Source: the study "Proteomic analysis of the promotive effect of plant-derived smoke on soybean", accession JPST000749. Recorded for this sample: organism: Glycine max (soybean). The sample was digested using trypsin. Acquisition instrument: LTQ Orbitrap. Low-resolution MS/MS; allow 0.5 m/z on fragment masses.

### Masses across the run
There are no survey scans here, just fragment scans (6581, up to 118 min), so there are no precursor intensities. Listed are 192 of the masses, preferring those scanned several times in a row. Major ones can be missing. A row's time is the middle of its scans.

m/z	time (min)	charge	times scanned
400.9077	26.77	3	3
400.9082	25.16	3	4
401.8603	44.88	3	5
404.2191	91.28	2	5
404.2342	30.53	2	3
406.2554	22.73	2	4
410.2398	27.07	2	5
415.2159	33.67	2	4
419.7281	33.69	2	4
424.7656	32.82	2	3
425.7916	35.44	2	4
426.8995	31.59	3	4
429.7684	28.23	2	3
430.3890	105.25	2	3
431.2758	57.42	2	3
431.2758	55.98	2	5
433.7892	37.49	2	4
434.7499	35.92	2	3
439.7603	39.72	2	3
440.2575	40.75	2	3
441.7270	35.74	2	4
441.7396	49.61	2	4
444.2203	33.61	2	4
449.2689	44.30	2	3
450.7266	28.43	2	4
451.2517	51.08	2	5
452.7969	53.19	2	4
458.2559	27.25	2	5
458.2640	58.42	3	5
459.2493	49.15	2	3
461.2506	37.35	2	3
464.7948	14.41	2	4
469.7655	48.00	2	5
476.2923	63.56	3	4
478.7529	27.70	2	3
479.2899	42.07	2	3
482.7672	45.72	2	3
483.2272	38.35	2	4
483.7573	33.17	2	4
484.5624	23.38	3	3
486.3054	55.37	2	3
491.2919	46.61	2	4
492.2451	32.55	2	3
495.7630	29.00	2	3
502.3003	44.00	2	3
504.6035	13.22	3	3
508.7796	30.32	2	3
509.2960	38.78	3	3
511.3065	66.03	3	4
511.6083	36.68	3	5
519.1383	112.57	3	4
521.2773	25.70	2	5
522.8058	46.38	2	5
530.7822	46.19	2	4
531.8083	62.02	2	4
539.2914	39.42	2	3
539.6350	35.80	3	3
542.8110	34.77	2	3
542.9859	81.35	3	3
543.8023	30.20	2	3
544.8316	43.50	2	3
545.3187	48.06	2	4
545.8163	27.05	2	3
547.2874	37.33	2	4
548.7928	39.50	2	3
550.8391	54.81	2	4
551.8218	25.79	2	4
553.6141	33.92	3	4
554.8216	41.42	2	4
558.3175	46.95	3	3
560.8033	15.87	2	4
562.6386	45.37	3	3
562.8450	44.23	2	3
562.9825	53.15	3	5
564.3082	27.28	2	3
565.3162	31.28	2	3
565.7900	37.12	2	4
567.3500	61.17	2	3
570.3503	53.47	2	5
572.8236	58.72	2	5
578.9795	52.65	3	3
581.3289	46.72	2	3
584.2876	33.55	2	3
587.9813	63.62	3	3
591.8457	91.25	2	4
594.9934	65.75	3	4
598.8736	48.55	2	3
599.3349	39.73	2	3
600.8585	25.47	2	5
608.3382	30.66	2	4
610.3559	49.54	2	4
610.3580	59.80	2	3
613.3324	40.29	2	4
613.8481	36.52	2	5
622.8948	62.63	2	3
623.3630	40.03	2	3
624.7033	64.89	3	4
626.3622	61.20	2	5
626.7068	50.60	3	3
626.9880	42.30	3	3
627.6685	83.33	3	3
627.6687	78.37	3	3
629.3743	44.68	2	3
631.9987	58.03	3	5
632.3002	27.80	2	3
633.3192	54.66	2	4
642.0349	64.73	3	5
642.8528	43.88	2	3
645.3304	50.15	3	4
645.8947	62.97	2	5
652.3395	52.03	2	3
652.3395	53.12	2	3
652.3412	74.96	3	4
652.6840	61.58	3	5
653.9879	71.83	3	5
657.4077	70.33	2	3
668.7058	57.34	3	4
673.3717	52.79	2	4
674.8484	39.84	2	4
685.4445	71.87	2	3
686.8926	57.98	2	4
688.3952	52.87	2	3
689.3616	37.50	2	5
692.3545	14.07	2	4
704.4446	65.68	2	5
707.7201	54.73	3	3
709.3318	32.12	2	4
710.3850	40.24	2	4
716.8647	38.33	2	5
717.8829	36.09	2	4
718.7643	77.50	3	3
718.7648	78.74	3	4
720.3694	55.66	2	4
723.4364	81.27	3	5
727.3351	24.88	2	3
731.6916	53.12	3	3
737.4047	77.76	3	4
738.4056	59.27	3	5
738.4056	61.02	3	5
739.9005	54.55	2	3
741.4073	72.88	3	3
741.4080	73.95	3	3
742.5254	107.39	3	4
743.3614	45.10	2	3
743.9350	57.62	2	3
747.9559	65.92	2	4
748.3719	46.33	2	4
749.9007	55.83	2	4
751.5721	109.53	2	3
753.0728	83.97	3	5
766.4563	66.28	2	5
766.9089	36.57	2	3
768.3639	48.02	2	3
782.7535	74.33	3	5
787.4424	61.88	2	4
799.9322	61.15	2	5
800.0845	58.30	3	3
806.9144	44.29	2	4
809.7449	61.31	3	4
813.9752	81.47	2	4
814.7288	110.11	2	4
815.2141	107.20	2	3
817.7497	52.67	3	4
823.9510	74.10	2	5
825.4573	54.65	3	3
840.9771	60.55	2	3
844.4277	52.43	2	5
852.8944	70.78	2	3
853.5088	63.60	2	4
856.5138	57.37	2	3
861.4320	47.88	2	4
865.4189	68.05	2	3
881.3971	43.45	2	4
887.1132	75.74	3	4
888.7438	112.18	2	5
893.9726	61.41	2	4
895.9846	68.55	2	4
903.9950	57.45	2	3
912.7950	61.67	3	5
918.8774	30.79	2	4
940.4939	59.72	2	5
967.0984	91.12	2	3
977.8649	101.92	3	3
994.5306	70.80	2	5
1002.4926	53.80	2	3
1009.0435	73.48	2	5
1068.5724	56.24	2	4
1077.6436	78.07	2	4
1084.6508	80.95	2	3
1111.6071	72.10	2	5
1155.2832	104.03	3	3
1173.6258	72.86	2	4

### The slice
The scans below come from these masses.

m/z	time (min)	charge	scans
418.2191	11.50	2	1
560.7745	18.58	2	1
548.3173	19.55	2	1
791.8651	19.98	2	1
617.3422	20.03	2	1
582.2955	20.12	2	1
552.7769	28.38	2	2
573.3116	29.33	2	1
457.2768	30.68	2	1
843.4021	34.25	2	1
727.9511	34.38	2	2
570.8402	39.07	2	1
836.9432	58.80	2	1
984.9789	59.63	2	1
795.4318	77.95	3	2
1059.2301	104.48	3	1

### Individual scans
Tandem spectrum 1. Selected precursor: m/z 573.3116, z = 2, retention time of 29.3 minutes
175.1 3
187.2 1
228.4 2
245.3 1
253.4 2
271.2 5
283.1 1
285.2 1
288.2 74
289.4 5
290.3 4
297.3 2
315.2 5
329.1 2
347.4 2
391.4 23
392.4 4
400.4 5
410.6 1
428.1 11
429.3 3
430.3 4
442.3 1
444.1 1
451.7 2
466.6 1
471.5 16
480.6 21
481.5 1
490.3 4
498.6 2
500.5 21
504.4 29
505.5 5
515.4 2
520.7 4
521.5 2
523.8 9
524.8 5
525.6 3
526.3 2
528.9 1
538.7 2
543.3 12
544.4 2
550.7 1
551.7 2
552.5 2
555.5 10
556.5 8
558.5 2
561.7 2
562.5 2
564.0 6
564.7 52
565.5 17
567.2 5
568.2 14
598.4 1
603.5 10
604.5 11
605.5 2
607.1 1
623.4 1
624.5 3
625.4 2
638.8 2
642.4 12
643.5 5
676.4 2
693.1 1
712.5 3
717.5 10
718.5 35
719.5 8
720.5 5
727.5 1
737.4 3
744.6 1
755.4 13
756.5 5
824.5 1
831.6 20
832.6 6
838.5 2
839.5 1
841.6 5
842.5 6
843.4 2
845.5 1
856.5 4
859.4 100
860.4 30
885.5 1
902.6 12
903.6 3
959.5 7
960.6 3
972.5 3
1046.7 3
Call: VSQLDVITDR, confident, 99%
Peak labels:
  564.7 prec-H2O(2+)
  718.5 y6
  504.4 y4
  391.4 y3
  480.6 y8(2+)
  831.6 y7
  471.5 y8-H2O(2+)
  755.4 b7
  642.4 b6
  543.3 b5
  428.1 b4
  603.5 y5
  523.8 y9(2+)
  719.5 y6 M+1
  959.5 y8
  832.6 y7 M+1
  756.5 b7 M+1
  643.5 b6 M+1
  400.4 a4
  315.2 b3
  505.5 y4 M+1
  392.4 y3 M+1
  856.5 b8
  737.4 b7-H2O
  175.1 y1
  624.5 b6-H2O
  960.6 y8 M+1
  1046.7 y9
  429.3 b4 M+1
  297.3 b3-H2O
  544.4 b5 M+1

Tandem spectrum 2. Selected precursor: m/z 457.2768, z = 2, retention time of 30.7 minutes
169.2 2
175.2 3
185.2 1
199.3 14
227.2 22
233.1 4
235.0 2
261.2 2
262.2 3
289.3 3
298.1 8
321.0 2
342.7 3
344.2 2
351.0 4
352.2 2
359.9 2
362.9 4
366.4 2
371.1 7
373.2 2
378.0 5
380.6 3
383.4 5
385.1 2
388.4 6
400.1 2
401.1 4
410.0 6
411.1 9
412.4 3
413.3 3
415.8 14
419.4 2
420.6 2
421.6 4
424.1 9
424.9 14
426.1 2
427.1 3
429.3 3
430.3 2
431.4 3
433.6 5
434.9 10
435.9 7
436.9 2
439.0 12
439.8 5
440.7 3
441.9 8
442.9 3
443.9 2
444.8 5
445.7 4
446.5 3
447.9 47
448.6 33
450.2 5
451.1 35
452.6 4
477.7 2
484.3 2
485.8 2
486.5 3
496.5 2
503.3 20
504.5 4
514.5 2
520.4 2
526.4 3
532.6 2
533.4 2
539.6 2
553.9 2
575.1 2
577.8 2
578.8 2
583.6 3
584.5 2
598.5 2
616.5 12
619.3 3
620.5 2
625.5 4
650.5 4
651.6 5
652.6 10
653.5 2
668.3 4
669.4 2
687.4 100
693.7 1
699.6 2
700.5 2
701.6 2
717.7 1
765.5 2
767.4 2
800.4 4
Call: ILALDVNR, confident, 99%
Peak labels:
  687.4 y6
  447.9 prec-H2O(2+)
  227.2 b2
  503.3 y4
  199.3 a2
  616.5 y5
  411.1 b4
  298.1 b3
  625.5 b6
  504.5 y4 M+1
  800.4 y7
  175.2 y1
  526.4 b5
  289.3 y2

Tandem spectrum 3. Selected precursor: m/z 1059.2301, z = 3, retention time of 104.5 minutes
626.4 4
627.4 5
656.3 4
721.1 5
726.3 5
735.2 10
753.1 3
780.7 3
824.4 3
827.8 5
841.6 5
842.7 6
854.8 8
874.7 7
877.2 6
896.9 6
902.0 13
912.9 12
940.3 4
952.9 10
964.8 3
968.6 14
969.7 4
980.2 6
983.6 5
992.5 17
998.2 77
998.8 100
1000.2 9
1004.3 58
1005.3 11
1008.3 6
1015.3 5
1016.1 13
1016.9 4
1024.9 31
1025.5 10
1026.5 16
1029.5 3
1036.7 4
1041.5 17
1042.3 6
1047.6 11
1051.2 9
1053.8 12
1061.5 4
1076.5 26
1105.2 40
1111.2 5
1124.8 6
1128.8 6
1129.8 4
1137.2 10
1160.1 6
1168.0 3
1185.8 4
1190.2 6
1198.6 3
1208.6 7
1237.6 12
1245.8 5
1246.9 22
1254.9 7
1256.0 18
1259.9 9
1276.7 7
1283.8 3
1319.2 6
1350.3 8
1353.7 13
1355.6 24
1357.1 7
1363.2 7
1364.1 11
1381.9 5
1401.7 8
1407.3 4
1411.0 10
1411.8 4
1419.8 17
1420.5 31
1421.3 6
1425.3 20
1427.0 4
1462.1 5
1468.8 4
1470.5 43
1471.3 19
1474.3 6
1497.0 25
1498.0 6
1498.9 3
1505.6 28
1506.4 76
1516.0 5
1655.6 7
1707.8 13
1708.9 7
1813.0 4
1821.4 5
Call: NVLDVNSVTSVGGIIGQGLDLVGSTLDTLTAF, probable, 90%
Peak labels:
  1470.5 b30(2+)
  1505.6 b31(2+)
  1076.5 b22(2+)
  1497.0 b31-H2O(2+)
  1355.6 b14
  1419.8 b29(2+)
  1026.5 b21(2+)
  968.6 y9
  1707.8 y17
  912.9 b19(2+)
  1237.6 y12
  1025.5 y10
  735.2 b15(2+)
  1411.0 b29-H2O(2+)
  1708.9 y17 M+1
  1363.2 b28(2+)
  969.7 y9 M+1
  1468.8 b15
  824.4 b8-NH3
  1198.6 b25(2+)
  1029.5 b10

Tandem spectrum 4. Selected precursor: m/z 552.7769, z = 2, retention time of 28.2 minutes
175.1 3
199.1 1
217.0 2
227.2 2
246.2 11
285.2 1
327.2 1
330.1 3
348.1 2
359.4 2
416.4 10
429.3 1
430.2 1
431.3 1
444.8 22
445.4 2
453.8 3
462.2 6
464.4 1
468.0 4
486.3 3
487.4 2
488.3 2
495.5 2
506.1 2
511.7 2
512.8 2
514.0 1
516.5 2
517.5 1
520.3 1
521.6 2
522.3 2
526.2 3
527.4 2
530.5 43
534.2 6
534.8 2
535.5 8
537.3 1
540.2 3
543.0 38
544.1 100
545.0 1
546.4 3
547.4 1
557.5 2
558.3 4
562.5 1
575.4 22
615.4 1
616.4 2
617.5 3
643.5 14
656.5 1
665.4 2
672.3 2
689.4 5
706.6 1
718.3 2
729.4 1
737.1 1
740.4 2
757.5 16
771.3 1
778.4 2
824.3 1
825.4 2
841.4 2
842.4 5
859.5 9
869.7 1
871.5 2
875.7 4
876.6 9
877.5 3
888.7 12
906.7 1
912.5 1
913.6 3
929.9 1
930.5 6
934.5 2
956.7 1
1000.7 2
Call: DTMNINGLAR, confident, 98%
Peak labels:
  544.1 prec-H2O(2+)
  530.5 y5
  575.4 b5
  444.8 y8(2+)
  757.5 y7
  643.5 y6
  888.7 y8
  246.2 y2
  416.4 y4
  859.5 b8
  462.2 b4
  930.5 b9
  689.4 b6
  558.3 b5-NH3
  330.1 b3-H2O
  913.6 b9-NH3
  841.4 b8-H2O

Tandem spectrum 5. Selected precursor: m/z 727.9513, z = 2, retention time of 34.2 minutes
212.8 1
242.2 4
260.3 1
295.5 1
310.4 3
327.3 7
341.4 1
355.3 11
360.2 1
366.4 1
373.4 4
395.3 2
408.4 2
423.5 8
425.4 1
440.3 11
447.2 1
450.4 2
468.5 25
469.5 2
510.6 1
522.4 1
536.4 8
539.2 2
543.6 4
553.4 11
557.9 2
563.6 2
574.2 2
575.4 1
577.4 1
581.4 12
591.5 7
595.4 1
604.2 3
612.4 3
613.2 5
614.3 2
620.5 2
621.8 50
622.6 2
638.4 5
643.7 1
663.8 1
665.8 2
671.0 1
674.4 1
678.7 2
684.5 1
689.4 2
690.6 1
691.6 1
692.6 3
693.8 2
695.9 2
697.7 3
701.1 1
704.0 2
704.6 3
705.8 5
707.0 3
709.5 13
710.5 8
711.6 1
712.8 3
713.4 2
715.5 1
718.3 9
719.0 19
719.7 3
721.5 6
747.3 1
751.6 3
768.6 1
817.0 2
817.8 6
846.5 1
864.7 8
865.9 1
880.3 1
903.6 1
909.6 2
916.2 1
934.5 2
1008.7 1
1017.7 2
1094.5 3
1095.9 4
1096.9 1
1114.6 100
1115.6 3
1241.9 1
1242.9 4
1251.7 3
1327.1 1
Call: VIKPTVLIGSSGVGK, confident, 99%
Peak labels:
  1114.6 y12
  621.8 y13(2+)
  719.0 prec-H2O(2+)
  864.7 b8
  591.5 y7
  638.4 b6
  1242.9 y13
  1095.9 b11
  1251.7 b13
  1115.6 y12 M+1
  704.6 y8
  751.6 b7
  1017.7 y11
  678.7 y14(2+)
  557.9 y12(2+)
  865.9 b8 M+1

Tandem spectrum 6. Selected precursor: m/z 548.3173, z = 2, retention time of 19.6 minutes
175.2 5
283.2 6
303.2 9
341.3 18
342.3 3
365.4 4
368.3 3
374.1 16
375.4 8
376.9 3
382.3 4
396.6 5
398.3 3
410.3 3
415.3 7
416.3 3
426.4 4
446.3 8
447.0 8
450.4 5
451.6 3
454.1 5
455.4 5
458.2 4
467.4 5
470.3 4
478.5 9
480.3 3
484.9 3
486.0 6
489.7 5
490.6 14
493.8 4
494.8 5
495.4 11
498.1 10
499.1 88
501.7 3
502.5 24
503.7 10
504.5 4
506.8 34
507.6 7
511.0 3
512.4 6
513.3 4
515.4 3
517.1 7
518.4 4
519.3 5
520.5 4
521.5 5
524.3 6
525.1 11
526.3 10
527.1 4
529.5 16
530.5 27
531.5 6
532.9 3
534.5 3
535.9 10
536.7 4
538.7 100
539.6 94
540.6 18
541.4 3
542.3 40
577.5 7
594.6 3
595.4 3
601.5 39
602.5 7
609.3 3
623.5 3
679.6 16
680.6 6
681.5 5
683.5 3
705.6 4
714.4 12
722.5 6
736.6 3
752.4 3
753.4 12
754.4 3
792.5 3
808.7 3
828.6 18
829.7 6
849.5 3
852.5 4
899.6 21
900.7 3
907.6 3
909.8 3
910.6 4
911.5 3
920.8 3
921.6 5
Call: VPANLVQAQR, confident, 99%
Peak labels:
  499.1 y9(2+)
  601.5 y5
  502.5 y4
  899.6 y8
  828.6 y7
  374.1 y3
  714.4 y6
  495.4 b5
  503.7 y4 M+1
  478.5 b5-NH3
  303.2 y2
  602.5 y5 M+1
  577.5 b6-NH3
  829.7 y7 M+1
  722.5 b7
  175.2 y1
  921.6 b9
  382.3 b4
  705.6 b7-NH3
  594.6 b6
  900.7 y8 M+1

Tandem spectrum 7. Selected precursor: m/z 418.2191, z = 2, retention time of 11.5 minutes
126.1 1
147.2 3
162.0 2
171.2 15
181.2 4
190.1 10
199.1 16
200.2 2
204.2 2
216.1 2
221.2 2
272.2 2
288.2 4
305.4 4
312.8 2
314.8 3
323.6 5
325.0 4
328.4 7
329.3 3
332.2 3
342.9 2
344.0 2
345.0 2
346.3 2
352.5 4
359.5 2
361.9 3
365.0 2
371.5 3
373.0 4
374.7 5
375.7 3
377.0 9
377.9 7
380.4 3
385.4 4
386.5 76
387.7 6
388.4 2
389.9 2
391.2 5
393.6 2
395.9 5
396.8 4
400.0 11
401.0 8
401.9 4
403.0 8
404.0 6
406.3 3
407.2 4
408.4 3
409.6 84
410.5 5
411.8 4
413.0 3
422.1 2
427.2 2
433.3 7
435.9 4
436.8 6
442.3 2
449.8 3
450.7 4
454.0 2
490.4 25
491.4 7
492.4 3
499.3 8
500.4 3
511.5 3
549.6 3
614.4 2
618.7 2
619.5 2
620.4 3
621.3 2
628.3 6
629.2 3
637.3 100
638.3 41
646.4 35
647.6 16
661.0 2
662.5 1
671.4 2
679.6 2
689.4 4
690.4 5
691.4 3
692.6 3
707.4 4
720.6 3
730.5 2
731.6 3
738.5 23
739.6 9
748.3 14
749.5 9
Call: PTFGGTAGK, confident, 99%
Peak labels:
  637.3 y7
  409.6 prec-H2O(2+)
  638.3 y7 M+1
  490.4 y6
  738.5 y8
  199.1 b2
  171.2 a2
  739.6 y8 M+1
  491.4 y6 M+1
  433.3 y5
  181.2 b2-H2O
  689.4 b8
  147.2 y1
  671.4 b8-H2O

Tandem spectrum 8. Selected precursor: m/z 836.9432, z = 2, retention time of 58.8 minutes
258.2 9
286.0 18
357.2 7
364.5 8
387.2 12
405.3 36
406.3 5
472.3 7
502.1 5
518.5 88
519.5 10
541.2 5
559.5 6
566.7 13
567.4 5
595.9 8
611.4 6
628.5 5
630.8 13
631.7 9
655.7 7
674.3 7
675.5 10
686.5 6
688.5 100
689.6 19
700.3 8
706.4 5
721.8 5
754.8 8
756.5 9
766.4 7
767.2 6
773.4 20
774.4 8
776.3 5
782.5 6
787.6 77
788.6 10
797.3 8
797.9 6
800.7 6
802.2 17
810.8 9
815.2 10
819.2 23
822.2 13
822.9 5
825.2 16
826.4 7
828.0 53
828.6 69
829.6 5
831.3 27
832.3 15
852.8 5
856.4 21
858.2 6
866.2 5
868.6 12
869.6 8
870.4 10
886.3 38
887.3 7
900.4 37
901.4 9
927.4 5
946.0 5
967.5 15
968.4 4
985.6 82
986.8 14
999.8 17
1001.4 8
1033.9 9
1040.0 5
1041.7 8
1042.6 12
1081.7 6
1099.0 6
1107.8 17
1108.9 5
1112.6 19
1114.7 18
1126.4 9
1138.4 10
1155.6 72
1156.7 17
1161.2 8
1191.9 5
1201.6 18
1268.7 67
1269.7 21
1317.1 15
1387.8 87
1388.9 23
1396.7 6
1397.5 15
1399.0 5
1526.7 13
Call: WVADSDVIVGILEEK, probable, 85%; alternatively WVADSDVIVGLLEEK, unlikely, 10%
The sequence fits with Ile and with Leu.
Peak labels for the first candidate:
  688.5 y6
  518.5 y4
  1387.8 y13
  985.6 b9
  787.6 y7
  1155.6 b11
  1268.7 b12
  828.0 prec-H2O(2+)
  886.3 b8
  900.4 y8
  405.3 y3
  1388.9 y13 M+1
  1269.7 b12 M+1
  773.4 b7
  689.6 y6 M+1
  1201.6 y11
  1114.7 y10
  286.0 b2
  999.8 y9
  1156.7 b11 M+1
  967.5 b9-H2O
  986.8 b9 M+1
  1526.7 b14
  387.2 y3-H2O
  868.6 b8-H2O
  1042.6 b10
  519.5 y4 M+1
  788.6 y7 M+1
  258.2 a2 or y2-H2O
  901.4 y8 M+1
  869.6 b8-H2O M+1
  774.4 b7 M+1
  472.3 b4
  887.3 b8 M+1
  357.2 b3
  674.3 b6
  406.3 y3 M+1
  541.2 b5-H2O
  968.4 b9-H2O M+1

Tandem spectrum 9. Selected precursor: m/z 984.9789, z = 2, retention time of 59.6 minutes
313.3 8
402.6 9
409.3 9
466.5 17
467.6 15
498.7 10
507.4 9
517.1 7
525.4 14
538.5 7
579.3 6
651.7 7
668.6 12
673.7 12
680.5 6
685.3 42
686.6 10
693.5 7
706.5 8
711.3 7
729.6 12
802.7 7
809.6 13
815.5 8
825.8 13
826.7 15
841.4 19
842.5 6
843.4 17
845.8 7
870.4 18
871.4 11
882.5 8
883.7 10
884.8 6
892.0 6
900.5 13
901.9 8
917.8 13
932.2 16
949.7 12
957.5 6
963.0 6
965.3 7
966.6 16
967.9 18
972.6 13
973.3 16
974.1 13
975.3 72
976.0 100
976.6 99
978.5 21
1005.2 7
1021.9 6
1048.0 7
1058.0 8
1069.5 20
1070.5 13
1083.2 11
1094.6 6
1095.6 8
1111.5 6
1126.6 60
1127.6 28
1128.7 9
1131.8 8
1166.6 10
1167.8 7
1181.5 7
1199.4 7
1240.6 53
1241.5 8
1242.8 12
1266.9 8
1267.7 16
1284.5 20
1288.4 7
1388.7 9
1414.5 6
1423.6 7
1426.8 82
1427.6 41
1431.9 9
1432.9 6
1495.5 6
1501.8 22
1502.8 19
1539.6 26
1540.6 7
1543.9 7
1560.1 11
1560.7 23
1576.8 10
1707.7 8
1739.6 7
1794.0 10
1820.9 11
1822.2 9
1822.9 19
Call: TQTVIWNGPMGVFEFDK, confident, 99%
Peak labels:
  976.0 prec-H2O(2+)
  1426.8 y12
  1126.6 y10
  1240.6 y11
  685.3 y5
  1427.6 y12 M+1
  1127.6 y10 M+1
  1539.6 y13
  1560.7 b14
  1069.5 y9
  1284.5 b12
  1822.9 b16
  841.4 y7
  870.4 y15(2+)
  843.4 b7
  525.4 b5-H2O
  1070.5 y9 M+1
  900.5 b8
  972.6 y8
  409.3 y3
  882.5 b8-H2O
  1707.7 b15
  815.5 a7
  1241.5 y11 M+1
  1540.6 y13 M+1
  711.3 b6-H2O
  842.5 y7 M+1
  1111.5 b10-NH3

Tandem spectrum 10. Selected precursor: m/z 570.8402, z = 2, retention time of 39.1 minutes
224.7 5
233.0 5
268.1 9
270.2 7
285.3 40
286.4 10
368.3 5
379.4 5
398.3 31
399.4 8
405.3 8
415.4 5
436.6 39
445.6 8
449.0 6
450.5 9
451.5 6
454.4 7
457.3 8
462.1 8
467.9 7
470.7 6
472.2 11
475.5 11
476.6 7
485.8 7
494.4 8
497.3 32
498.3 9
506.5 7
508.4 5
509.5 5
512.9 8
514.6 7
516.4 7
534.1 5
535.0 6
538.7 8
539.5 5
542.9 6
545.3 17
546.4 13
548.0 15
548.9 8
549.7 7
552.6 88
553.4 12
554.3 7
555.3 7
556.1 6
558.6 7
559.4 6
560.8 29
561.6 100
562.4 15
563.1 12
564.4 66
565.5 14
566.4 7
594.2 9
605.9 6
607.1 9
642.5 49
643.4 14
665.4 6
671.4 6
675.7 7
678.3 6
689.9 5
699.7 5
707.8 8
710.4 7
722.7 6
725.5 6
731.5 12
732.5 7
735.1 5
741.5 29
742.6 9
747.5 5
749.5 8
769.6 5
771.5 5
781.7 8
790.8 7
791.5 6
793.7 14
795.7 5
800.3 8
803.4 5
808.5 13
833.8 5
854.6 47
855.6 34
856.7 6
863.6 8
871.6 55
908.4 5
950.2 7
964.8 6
Call: GLVPVLSAASAR, unlikely, 20%; alternatively FHLVPGEVLK as its M+2 isotope, unlikely, 10%
Another sequence also explains some of the peaks.
Peak labels for the first candidate:
  871.6 y9
  436.6 y9(2+)
  545.3 y6-NH3
  808.5 b9
  475.5 y5
  270.2 b3

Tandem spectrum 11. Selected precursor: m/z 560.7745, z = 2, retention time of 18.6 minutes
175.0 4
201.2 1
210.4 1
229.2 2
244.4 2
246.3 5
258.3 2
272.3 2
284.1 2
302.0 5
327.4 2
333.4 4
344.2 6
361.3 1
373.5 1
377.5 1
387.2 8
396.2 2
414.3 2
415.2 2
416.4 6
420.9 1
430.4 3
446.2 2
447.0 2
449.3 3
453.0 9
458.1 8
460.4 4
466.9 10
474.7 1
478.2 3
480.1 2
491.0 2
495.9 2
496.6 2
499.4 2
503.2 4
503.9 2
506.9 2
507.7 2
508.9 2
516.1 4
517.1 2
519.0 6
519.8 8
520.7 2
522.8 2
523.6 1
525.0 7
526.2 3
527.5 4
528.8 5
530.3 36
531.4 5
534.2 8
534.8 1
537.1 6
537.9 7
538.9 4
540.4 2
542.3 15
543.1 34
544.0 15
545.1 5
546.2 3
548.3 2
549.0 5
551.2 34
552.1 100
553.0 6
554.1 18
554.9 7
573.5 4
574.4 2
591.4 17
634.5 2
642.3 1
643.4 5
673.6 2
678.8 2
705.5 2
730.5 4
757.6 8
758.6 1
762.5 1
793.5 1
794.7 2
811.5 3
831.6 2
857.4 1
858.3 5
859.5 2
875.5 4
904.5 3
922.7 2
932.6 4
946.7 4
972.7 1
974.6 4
Compared with scan 4, the neutral mass is about 16.00 Da heavier. The peaks in common include scan 4's y2, y4, y5, y6 and y7. Shifted by that mass, divided by the ion's charge: that scan's b5 to 591.4, b8 to 875.5, b9 to 946.7, y8 to 904.5, y8(2+) to 453.0.
Call: DTM[+15.9949]NINGLAR, probable, 95%
Peak labels:
  552.1 prec-H2O(2+)
  530.3 y5
  591.4 b5
  453.0 y8(2+)
  757.6 y7
  416.4 y4
  246.3 y2
  643.4 y6
  531.4 y5 M+1
  946.7 b9
  875.5 b8
  904.5 y8
  758.6 y7 M+1

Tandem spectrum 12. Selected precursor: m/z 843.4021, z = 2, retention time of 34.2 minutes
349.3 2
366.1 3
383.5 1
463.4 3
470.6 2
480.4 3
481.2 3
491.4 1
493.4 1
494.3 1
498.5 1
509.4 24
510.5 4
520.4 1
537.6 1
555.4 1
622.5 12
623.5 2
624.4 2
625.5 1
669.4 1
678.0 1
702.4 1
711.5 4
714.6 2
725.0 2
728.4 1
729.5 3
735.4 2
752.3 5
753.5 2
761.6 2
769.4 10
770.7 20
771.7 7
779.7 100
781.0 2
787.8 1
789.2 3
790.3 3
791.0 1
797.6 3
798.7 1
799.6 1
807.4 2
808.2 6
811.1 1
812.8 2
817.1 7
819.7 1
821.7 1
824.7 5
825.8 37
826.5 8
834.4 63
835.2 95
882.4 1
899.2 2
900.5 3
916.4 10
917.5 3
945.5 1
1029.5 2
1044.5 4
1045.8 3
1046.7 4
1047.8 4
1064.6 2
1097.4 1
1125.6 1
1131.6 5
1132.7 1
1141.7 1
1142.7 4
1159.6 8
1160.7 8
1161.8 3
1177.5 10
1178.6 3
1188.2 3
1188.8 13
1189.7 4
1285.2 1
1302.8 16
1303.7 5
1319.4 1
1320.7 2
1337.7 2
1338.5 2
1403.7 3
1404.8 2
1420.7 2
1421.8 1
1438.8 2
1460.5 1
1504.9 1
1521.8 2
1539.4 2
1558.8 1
Call: AGPGTNGSQFFIC[+57.0215]TTK, confident, 99%
Peak labels:
  779.7 y14(2+)
  834.4 prec-H2O(2+)
  509.4 y4
  770.7 b9 or y14-H2O(2+)
  1302.8 y11
  1188.8 y10
  622.5 y5
  769.4 y6
  1177.5 b12
  916.4 y7
  1159.6 b12-H2O
  808.2 y15(2+)
  1131.6 y9
  1303.7 y11 M+1
  1046.7 b11-H2O
  1189.7 y10 M+1
  510.5 y4 M+1
  1403.7 y12
  1178.6 b12 M+1
  900.5 b10-NH3
  480.4 b6-H2O
  1438.8 b14
  1521.8 b15-H2O
  1064.6 b11
  623.5 y5 M+1
  1404.8 y12 M+1
  1132.7 y9 M+1

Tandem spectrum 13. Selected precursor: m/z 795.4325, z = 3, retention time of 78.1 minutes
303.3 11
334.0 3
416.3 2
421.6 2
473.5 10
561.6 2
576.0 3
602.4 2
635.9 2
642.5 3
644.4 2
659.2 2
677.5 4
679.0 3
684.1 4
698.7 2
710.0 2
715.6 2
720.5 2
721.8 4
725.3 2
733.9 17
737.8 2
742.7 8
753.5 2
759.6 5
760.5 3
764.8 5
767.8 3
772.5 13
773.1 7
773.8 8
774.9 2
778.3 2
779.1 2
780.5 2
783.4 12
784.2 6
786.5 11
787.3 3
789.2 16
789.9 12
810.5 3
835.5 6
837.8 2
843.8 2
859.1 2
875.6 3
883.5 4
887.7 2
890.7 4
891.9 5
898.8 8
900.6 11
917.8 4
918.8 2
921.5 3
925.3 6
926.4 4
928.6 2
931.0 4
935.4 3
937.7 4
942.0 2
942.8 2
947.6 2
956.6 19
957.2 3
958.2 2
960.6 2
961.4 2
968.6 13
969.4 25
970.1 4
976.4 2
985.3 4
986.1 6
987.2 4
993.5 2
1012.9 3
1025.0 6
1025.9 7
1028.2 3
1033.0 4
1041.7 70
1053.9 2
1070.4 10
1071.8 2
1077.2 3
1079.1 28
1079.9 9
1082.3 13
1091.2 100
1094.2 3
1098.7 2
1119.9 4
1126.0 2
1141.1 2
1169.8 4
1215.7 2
Call: NIWANDLAASLTTLQGLEGIVGK, confident, 99%
Peak labels:
  1091.2 b21(2+)
  1041.7 b20(2+)
  1079.1 y21(2+)
  969.4 b9
  956.6 b18(2+)
  733.9 b14-H2O(2+)
  772.5 y8
  1082.3 b21-H2O(2+)
  789.9 prec-H2O(3+)
  900.6 y9
  303.3 y3
  473.5 y5
  1070.4 y21-H2O(2+)
  1169.8 b11
  1215.7 y12
  602.4 y6

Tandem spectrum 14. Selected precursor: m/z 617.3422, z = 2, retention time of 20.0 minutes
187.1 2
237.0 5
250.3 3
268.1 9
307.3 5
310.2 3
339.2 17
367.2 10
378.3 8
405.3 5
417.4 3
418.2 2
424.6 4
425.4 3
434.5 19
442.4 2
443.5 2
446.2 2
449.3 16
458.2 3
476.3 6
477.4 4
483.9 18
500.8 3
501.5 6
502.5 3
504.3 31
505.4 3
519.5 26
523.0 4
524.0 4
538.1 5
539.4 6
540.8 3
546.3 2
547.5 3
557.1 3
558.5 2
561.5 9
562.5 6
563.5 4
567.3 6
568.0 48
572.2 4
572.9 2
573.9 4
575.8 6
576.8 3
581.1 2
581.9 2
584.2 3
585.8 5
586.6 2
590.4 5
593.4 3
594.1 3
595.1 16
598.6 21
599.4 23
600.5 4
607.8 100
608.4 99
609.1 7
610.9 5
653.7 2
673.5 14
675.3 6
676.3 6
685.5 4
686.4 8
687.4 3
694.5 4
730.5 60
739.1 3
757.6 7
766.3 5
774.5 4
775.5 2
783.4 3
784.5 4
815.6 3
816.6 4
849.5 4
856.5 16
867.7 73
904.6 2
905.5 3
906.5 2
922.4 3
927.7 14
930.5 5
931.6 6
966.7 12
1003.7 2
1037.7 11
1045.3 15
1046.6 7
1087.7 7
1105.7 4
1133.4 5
Call: VPAVHGPVVAC[+57.0215]K, confident, 99%
Peak labels:
  608.4 prec-H2O(2+)
  867.7 y8
  730.5 y7
  568.0 y11(2+)
  504.3 b5
  519.5 y10(2+)
  434.5 y8(2+)
  483.9 y9(2+)
  339.2 a4
  856.5 b9
  927.7 b10
  673.5 y6
  966.7 y9
  1037.7 y10
  367.2 b4
  561.5 b6
  268.1 b3
  378.3 y3
  1087.7 b11
  757.6 b8
  476.3 a5
  307.3 y2
  250.3 b3-H2O
  505.4 b5 M+1

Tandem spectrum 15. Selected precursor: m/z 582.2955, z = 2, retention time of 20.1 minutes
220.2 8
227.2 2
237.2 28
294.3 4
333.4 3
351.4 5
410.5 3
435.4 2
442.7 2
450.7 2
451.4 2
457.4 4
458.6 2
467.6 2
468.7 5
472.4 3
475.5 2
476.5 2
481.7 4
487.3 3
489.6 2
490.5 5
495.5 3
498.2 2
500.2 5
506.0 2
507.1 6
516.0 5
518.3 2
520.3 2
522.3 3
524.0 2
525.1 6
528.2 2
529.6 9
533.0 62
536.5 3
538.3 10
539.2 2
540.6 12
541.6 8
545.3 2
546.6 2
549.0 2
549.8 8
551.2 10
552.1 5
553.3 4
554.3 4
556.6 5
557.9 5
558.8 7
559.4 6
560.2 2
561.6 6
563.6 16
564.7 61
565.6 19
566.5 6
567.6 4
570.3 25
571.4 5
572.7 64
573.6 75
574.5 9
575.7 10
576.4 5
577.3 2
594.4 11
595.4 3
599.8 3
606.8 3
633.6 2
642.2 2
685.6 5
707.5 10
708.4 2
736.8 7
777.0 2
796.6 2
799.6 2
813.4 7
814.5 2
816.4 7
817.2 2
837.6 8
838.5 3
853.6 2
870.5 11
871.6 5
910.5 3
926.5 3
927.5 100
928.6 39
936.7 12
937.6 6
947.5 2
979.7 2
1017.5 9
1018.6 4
Call: VHNQDLYFK, confident, 99%
Peak labels:
  927.5 y7
  573.6 prec-H2O(2+)
  533.0 y8(2+)
  928.6 y7 M+1
  237.2 b2
  570.3 y4
  594.4 b5
  870.5 b7
  707.5 b6
  1017.5 b8
  813.4 y6
  576.4 b5-H2O
  871.6 b7 M+1
  571.4 y4 M+1
  1018.6 b8 M+1
  294.3 y2
  457.4 y3
  595.4 b5 M+1
  814.5 y6 M+1
  708.4 b6 M+1

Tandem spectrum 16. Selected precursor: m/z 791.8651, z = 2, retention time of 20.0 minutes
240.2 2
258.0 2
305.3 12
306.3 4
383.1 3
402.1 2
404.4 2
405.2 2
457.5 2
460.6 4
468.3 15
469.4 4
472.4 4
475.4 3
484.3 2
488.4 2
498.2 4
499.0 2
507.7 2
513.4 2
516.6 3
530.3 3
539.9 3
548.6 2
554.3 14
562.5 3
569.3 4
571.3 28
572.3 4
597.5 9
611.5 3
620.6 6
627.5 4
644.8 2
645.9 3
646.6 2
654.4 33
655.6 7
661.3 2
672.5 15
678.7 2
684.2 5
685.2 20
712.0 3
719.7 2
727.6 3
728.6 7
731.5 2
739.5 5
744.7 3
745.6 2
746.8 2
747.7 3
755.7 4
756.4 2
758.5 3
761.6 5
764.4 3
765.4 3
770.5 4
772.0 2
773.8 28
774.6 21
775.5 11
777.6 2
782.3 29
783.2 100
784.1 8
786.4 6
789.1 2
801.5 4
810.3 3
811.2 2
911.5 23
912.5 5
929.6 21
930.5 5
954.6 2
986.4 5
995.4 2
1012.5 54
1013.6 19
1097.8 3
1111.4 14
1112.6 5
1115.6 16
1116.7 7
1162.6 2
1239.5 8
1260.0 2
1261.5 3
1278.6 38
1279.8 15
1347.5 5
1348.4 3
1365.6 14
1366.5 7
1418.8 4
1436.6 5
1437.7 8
Call: DVEQVTEQGEYSAK, confident, 99%
Peak labels:
  783.2 prec-H2O(2+)
  1012.5 y9
  1278.6 b11
  654.4 y6
  782.3 y7
  571.3 b5
  911.5 y8
  929.6 b8
  685.2 y12(2+)
  1013.6 y9 M+1
  1115.6 b10
  1279.8 b11 M+1
  468.3 y4
  672.5 b6
  1365.6 b12
  554.3 b5-NH3
  1111.4 y10
  305.3 y3
  597.5 y5
  1366.5 b12 M+1
  1116.7 b10 M+1
  655.6 y6 M+1
  1436.6 b13
  1112.6 y10 M+1
  986.4 b9
  930.5 b8 M+1
  1418.8 b13-H2O
  469.4 y4 M+1
  472.4 b4
  572.3 b5 M+1
  801.5 b7
  764.4 y7-H2O
  1261.5 b11-NH3
  995.4 y9-NH3

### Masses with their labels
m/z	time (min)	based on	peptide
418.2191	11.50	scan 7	PTFGGTAGK
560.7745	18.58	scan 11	DTM[+15.9949]NINGLAR
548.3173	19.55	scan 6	VPANLVQAQR
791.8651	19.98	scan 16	DVEQVTEQGEYSAK
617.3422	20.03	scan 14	VPAVHGPVVAC[+57.0215]K
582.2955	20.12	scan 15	VHNQDLYFK
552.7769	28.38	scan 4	DTMNINGLAR
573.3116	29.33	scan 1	VSQLDVITDR
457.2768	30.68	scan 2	ILALDVNR
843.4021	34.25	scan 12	AGPGTNGSQFFIC[+57.0215]TTK
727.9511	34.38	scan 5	VIKPTVLIGSSGVGK
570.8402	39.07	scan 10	GLVPVLSAASAR (only a guess)
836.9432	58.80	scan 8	WVADSDVIVGILEEK
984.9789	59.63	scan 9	TQTVIWNGPMGVFEFDK
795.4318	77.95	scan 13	NIWANDLAASLTTLQGLEGIVGK
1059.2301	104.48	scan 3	NVLDVNSVTSVGGIIGQGLDLVGSTLDTLTAF